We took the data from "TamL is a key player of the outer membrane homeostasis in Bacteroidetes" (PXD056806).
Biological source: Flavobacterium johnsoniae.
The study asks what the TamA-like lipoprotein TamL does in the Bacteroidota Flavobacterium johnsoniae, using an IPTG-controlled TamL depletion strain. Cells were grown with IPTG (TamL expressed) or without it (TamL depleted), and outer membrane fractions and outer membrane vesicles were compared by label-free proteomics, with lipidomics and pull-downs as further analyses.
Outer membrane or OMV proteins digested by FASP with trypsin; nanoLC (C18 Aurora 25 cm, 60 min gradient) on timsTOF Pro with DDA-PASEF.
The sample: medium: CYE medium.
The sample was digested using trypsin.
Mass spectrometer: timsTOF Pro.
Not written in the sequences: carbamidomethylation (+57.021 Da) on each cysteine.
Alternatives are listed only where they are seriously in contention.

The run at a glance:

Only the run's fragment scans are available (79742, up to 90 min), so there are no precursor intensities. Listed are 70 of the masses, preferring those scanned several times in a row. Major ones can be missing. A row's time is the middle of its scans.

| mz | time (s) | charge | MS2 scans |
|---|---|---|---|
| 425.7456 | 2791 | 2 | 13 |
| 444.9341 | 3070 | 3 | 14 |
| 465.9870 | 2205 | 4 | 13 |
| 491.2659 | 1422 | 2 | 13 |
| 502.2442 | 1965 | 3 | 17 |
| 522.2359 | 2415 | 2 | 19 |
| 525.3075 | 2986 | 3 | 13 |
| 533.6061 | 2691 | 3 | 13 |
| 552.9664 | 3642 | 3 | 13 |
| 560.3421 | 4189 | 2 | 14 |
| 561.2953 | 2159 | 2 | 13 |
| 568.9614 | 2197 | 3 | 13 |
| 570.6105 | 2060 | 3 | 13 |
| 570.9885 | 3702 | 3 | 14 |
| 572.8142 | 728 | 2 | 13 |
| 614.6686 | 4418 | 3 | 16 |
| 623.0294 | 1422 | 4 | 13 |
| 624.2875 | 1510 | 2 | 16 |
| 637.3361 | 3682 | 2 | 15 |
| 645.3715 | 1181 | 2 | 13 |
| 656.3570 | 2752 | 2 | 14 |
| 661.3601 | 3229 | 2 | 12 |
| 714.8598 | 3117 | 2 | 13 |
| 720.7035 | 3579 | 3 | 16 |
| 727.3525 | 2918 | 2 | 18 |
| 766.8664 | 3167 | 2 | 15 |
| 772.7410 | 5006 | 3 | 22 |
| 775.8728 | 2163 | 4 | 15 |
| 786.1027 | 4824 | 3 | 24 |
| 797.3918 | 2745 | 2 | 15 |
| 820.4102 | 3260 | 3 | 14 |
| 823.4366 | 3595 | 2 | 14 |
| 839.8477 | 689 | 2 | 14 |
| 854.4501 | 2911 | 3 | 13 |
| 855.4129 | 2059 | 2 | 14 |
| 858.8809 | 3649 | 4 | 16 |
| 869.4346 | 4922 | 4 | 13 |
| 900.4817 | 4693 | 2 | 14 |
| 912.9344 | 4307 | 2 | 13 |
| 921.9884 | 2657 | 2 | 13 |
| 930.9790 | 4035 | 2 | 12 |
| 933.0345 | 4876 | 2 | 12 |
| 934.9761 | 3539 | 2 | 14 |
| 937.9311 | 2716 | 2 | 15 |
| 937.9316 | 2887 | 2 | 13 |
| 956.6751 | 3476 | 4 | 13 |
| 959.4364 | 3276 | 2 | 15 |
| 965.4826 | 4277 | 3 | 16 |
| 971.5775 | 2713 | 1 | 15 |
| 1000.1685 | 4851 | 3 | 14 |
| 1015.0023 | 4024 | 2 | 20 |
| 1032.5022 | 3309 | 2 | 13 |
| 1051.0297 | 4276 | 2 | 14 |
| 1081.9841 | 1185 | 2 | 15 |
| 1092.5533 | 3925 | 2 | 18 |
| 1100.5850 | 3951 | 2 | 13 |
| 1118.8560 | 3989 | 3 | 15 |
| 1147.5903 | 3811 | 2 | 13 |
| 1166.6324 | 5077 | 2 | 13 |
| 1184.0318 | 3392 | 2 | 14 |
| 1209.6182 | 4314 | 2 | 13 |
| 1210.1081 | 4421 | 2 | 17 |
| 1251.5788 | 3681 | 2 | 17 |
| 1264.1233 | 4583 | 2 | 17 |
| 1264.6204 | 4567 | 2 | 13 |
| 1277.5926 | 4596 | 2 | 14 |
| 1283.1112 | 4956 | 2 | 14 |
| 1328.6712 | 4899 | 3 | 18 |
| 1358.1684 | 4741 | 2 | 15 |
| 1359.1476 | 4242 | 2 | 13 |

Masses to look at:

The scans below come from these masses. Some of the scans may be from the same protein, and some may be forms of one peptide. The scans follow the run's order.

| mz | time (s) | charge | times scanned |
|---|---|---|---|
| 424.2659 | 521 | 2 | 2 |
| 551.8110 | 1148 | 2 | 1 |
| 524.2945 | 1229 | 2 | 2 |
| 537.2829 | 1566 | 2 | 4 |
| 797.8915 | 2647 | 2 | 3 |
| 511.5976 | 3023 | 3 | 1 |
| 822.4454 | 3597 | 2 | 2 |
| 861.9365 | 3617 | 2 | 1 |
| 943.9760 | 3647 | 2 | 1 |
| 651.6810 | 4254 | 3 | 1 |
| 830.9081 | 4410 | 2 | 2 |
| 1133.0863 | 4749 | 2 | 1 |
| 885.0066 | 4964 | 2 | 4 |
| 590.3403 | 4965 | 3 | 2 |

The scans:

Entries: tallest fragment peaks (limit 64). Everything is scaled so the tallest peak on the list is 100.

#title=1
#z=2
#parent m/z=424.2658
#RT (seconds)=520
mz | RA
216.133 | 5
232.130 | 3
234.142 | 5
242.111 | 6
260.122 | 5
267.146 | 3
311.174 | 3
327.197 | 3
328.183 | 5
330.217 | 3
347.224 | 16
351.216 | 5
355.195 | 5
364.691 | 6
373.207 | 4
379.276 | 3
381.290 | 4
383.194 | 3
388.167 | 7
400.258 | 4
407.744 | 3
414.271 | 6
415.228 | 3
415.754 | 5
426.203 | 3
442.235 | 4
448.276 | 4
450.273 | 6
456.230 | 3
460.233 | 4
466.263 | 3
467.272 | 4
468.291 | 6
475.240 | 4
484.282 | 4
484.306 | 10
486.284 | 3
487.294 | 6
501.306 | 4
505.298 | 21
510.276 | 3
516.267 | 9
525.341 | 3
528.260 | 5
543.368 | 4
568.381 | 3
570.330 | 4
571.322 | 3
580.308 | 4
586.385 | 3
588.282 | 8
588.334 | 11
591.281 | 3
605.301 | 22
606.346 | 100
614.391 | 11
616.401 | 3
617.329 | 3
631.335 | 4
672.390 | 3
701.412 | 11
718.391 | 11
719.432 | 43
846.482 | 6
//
Interpretation: KLTGTISK
Confidence: near certain
Explained peaks: y_2-H2O 216.13, y_2 234.14, y_3 347.22, b_7++ 351.22, LTGT internal 373.21, b_4 400.26, precursor-NH3++ 415.75, y_4 448.28, b_5-NH3 484.28, y_5-H2O 487.29, b_5 501.31, y_5 505.30, y_6-H2O 588.33, y_6 606.35, b_6 614.39, b_7 701.41, y_7 719.43

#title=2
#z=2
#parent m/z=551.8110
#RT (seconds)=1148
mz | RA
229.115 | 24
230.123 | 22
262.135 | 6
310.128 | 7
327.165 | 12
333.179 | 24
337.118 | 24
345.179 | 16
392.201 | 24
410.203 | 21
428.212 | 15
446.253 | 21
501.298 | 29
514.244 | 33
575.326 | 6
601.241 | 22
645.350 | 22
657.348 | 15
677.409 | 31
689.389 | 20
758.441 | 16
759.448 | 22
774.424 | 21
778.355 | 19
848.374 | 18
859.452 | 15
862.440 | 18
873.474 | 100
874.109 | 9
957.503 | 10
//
Interpretation: TKDIAQLADK
Confidence: near certain
Explained peaks: y_2 262.14, b_3-H2O 327.17, y_3 333.18, b_3 345.18, DIAQ internal 428.21, y_4 446.25, y_6 645.35, b_6 657.35, y_7 758.44, y_8 873.47

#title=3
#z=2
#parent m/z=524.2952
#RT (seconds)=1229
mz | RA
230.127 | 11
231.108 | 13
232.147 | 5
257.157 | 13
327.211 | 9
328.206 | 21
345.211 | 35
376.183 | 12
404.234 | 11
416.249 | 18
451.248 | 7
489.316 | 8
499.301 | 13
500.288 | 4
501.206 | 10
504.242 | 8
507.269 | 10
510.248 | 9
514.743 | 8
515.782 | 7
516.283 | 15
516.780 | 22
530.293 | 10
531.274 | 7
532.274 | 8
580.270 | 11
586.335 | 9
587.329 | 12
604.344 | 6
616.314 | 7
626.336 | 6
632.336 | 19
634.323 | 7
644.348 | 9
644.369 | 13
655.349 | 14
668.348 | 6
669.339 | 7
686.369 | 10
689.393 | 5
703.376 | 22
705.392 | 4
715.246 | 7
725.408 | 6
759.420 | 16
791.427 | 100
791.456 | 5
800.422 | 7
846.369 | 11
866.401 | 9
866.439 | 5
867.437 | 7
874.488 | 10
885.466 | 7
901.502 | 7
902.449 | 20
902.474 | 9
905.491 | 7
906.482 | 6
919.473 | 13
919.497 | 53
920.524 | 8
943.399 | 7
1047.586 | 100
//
Interpretation: KQFLDAPTK
Confidence: near certain
Explained peaks: b_2 257.16, y_3 345.21, FLD internal 376.18, b_3 404.23, y_4 416.25, b_8++ 451.25, b_4-H2O 499.30, b_4-NH3 500.29, QFLD internal 504.24, precursor-NH3++ 515.78, y_5 531.27, a_5 604.34, b_5 632.34, y_6 644.37, b_6 703.38, y_7 791.43, b_7 800.42, y_8-NH3 902.47, y_8 919.50, precursor 1047.59

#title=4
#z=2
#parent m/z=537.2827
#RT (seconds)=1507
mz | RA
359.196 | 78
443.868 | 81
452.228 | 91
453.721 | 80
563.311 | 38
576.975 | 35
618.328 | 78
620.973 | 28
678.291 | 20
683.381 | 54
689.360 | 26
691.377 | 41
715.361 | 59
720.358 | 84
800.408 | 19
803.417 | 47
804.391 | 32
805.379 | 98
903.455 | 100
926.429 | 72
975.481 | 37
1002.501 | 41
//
Interpretation: none found

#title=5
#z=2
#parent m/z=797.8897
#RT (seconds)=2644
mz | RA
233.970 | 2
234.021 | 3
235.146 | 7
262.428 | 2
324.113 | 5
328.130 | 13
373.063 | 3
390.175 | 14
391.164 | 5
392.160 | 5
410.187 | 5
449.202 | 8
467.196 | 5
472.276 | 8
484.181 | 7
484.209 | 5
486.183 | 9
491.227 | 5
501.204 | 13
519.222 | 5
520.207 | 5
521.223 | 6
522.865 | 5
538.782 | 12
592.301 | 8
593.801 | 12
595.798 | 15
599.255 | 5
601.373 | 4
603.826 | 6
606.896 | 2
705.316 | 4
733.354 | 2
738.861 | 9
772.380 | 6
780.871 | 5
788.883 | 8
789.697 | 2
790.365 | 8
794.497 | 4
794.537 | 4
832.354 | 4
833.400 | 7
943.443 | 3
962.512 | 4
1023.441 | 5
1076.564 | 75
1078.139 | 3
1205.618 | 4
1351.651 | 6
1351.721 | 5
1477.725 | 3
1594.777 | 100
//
Interpretation: ENFQPSEYLDKPK
Confidence: very likely
Explained peaks: b_3 391.16, a_4 491.23, b_4-H2O 501.20, b_4 519.22, EYLD internal 521.22, y_9++ 538.78, y_10-H2O++ 593.80, b_5-NH3 599.26, PSEYLD internal 705.32, precursor-H2O++ 788.88, b_7 832.35, y_9 1076.56, precursor 1594.78

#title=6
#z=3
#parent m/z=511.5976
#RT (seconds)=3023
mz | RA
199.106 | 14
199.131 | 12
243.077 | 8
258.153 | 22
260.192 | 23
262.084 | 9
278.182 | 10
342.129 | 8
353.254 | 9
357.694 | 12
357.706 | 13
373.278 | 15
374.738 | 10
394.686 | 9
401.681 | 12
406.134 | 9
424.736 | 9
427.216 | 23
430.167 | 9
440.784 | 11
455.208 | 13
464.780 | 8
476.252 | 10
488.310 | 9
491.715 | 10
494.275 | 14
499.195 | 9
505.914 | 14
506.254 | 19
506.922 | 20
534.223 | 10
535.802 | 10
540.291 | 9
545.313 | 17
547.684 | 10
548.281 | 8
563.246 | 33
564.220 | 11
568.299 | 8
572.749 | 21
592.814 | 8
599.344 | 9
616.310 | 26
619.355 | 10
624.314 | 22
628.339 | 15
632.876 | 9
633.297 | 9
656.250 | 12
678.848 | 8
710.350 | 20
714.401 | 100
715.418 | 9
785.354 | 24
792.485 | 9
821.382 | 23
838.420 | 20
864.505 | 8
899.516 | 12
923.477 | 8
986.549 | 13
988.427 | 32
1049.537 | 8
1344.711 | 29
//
Interpretation: WVCTSGKPEDLLK
Confidence: near certain
Explained peaks: PED internal 342.13, y_6++ 357.71, y_3 373.28, b_7-NH3++ 401.68, PEDL internal 455.21, y_4 488.31, precursor-NH3+++ 505.91, PEDLL internal 568.30, y_5-H2O 599.34, y_11++ 624.31, y_6 714.40, y_8 899.52, y_9 986.55

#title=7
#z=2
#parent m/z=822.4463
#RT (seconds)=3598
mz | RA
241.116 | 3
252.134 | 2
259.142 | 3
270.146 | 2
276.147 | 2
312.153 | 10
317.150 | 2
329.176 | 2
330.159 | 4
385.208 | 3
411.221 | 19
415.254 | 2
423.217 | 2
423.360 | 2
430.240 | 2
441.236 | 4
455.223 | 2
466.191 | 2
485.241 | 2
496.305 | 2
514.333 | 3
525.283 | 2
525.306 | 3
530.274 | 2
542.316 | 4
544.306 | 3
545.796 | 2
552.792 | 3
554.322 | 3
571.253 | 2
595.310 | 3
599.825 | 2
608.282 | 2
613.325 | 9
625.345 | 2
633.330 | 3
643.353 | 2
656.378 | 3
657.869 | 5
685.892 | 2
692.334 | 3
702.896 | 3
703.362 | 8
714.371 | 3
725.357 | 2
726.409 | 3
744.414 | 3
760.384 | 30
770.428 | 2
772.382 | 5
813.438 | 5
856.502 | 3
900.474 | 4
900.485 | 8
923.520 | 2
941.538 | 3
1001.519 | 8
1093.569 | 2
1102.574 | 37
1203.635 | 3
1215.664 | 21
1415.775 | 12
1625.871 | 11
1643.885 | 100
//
Interpretation: no confident match

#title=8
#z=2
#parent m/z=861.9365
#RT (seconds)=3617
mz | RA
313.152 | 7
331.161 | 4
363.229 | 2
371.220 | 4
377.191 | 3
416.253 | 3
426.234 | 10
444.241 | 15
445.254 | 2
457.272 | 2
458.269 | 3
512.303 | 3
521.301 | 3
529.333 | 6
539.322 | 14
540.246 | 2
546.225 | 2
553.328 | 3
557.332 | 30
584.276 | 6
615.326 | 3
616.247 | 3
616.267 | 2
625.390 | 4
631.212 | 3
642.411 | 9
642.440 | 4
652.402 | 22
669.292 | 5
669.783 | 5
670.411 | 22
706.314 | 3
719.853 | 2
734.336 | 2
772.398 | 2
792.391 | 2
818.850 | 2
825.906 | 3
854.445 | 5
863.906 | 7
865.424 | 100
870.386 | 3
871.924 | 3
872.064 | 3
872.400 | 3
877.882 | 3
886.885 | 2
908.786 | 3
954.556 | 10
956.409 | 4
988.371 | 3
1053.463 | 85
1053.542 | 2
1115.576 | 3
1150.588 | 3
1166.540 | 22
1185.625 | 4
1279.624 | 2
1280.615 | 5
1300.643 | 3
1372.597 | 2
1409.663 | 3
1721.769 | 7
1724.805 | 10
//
Interpretation: SVSGIIIPSYNDSNTR
Confidence: very likely
Explained peaks: b_4-H2O 313.15, b_4 331.16, a_5 416.25, b_5-H2O 426.23, b_5 444.24, a_6 529.33, b_6-H2O 539.32, b_6 557.33, b_7-H2O 652.40, b_7 670.41, y_6 706.31, y_8 956.41, y_9 1053.46, y_10 1166.54, y_11 1279.62

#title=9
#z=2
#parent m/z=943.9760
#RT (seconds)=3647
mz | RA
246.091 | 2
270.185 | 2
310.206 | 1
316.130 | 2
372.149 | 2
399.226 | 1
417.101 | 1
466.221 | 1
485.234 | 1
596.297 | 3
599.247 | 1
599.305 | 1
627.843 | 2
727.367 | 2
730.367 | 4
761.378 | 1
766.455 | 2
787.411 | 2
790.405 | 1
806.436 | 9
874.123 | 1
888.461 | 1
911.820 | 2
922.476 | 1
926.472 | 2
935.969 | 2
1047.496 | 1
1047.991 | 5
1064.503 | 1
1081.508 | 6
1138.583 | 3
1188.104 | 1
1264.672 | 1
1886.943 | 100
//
Interpretation: DAQIGMQHSIPISTNFK
Confidence: very likely
Explained peaks: b_5 485.23, y_5 596.30, b_6-NH3 599.25, y_13++ 730.37, y_7 806.44, b_10 1081.51, precursor 1886.94

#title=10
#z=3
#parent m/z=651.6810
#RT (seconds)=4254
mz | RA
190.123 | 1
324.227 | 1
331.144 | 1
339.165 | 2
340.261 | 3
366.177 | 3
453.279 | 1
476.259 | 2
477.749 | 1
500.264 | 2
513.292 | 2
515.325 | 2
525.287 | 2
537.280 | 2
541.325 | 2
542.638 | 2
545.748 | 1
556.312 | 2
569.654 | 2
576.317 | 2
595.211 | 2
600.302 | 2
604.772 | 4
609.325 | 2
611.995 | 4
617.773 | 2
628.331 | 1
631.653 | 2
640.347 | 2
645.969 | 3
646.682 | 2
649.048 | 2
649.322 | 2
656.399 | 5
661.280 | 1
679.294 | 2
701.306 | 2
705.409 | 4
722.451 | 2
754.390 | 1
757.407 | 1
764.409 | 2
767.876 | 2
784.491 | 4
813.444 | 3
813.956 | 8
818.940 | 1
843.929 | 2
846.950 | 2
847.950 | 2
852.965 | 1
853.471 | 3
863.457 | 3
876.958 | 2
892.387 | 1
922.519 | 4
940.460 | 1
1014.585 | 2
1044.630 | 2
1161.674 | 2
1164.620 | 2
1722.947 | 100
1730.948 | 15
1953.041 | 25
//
Interpretation: TEPSEHLDFIKPLLEGK
Confidence: very likely
Explained peaks: PLL internal 324.23, HLD internal 366.18, y_5-H2O 541.33, b_11++ 649.32, y_6 656.40, y_12++ 705.41, b_13++ 754.39, y_7 784.49, y_14++ 813.44, y_15-H2O++ 852.97, y_9 1044.63, y_15 1722.95

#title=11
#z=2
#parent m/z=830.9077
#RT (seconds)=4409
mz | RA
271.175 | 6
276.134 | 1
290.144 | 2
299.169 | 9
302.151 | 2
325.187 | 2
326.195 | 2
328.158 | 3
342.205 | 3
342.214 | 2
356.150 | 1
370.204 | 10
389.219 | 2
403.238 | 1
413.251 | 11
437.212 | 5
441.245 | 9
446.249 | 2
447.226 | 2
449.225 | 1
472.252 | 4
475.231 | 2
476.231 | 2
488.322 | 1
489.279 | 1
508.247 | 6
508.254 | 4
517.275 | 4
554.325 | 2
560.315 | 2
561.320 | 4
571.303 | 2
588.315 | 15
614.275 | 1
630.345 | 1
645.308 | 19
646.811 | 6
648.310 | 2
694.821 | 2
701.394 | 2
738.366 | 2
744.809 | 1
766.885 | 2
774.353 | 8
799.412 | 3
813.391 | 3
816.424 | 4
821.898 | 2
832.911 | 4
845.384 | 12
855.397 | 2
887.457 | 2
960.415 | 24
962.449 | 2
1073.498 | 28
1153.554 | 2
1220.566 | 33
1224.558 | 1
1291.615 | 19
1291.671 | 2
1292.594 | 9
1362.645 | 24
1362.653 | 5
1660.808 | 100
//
Interpretation: AGGIAAFIDAEHAFDR
Confidence: near certain
Explained peaks: a_4 271.18, y_2 290.14, b_4 299.17, a_5 342.21, b_5 370.20, a_6 413.25, y_3 437.21, b_6 441.25, AFID internal 447.23, y_4 508.25, a_7 560.32, b_7 588.32, y_5 645.31, b_8 701.39, y_13++ 738.37, y_14++ 766.89, y_6 774.35, b_9 816.42, precursor-H2O++ 821.90, y_7 845.38, b_10 887.46, y_8 960.42, y_9 1073.50, b_12 1153.55, y_10 1220.57, y_11 1291.62, y_12 1362.65, precursor 1660.81

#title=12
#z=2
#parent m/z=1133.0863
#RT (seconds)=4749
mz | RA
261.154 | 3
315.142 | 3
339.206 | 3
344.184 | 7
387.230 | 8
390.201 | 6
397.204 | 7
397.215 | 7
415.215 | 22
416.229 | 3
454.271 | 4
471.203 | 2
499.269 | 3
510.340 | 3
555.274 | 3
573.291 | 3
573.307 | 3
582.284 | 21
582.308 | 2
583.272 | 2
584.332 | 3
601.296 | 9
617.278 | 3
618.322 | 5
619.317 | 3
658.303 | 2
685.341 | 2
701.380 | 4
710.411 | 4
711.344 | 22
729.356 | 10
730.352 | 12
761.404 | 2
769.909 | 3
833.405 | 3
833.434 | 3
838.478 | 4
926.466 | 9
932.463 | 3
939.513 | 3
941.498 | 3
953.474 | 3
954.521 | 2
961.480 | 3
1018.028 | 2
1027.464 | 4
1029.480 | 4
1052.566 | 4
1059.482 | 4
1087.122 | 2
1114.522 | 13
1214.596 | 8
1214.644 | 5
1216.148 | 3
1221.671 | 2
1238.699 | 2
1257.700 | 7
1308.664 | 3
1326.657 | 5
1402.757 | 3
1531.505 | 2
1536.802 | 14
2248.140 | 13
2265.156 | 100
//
Interpretation: ETLAWQPIIVSGGTQFFENK
Confidence: near certain
Explained peaks: y_2 261.15, b_3 344.18, y_3 390.20, b_4-H2O 397.20, b_4 415.22, b_5 601.30, b_6-H2O 711.34, b_6 729.36, y_17++ 961.48, y_18++ 1018.03, y_9 1027.46, b_9 1052.57, y_10 1114.52, b_11-NH3 1221.67, b_11 1238.70, y_12-H2O 1308.66, y_12 1326.66, y_14 1536.80, precursor 2265.16

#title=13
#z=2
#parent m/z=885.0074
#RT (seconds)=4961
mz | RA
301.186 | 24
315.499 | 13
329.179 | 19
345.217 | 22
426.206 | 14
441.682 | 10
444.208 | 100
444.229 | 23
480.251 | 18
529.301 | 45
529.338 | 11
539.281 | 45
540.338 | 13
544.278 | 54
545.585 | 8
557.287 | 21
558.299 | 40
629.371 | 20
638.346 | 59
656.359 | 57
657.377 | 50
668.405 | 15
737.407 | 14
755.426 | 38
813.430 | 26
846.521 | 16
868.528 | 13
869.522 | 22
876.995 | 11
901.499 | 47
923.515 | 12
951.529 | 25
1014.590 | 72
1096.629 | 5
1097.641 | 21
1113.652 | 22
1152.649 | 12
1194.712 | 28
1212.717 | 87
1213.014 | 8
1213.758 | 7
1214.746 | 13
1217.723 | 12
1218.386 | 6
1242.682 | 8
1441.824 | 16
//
Interpretation: SGAIDIVVIDSVAALTPK
Confidence: very likely
Explained peaks: a_4 301.19, b_4 329.18, y_3 345.22, b_5-H2O 426.21, b_5 444.21, a_6 529.30, y_5 529.34, b_6-H2O 539.28, b_6 557.29, b_7-H2O 638.35, b_7 656.36, b_8-H2O 737.41, b_8 755.43, b_9 868.53, y_9 901.50, y_10 1014.59, y_11-NH3 1096.63, y_11 1113.65, y_12-H2O 1194.71, y_12 1212.72

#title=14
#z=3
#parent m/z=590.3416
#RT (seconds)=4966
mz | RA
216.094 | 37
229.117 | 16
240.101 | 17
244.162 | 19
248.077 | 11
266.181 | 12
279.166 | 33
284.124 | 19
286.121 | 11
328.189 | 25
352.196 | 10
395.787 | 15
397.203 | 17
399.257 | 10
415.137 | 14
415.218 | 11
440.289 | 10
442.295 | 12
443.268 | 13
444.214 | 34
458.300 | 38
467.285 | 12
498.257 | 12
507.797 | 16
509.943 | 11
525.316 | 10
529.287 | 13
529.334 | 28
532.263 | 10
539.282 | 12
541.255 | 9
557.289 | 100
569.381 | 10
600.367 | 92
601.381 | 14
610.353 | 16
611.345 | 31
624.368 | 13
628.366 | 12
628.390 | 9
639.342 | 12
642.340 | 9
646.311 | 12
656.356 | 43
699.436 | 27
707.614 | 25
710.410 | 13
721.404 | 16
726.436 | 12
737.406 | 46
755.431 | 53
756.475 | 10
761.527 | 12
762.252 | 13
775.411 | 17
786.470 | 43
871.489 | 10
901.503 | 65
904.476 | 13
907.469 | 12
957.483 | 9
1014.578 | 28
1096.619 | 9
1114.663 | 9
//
The same neutral mass as scan 13, in a different charge state and at about the same time. Recurring here: scan 13's b_5, b_6, b_7, b_8, y_5, y_9 and y_10.
Interpretation: SGAIDIVVIDSVAALTPK
Confidence: near certain
Explained peaks: b_3 216.09, ID internal 229.12, y_2 244.16, y_3-NH3 328.19, VIDS internal 415.22, y_4-H2O 440.29, b_5 444.21, y_4 458.30, y_10++ 507.80, y_5 529.33, b_6-H2O 539.28, b_6 557.29, y_6 600.37, a_7 628.37, b_7 656.36, y_7 699.44, b_8-H2O 737.41, b_8 755.43, y_8 786.47, y_9 901.50, y_10 1014.58, y_11-NH3 1096.62

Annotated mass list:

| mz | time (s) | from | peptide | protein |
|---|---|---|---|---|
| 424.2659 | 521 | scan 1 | KLTGTISK | recA |
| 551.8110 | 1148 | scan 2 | TKDIAQLADK | Luciferase-like monooxygenase (A5FIF4) |
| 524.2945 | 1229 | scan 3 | KQFLDAPTK | Organic solvent tolerance protein OstA-like protein (A5FB33) |
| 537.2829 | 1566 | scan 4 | unlabelled | - |
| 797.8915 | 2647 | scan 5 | ENFQPSEYLDKPK | Luciferase-like monooxygenase (A5FIF4) |
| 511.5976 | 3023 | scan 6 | WVCTSGKPEDLLK | hutU |
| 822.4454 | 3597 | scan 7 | unlabelled | - |
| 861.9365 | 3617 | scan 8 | SVSGIIIPSYNDSNTR | Organic solvent tolerance protein OstA-like protein (A5FB33) |
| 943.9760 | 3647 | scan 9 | DAQIGMQHSIPISTNFK | Organic solvent tolerance protein OstA-like protein (A5FB33) |
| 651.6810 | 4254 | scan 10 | TEPSEHLDFIKPLLEGK | 16S rRNA (Cytidine1402-2'-O)-methyltransferase (A0A1M5JQZ3) |
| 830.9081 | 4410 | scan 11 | AGGIAAFIDAEHAFDR | recA |
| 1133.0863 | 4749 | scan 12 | ETLAWQPIIVSGGTQFFENK | Organic solvent tolerance protein OstA-like protein (A5FB33) |
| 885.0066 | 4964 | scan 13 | SGAIDIVVIDSVAALTPK | recA |
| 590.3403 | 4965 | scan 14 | SGAIDIVVIDSVAALTPK | recA |

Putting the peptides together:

- Scans 1, 11, 13 and 14: 3 peptides of Protein RecA (recA, A5FLA2). These scans cover residues 88-103, 137-154 and 179-186 of its 335 residues.
- Scans 2 and 5: 2 peptides of Luciferase-like monooxygenase (Fjoh_1983, A5FIF4). These scans cover residues 28-37 and 206-218 of its 338 residues.
- Scans 3, 8, 9 and 12: 4 peptides of Organic solvent tolerance protein OstA-like protein (Fjoh_4586, A5FB33). These scans cover residues 99-107, 281-296, 506-522 and 694-713 of its 922 residues.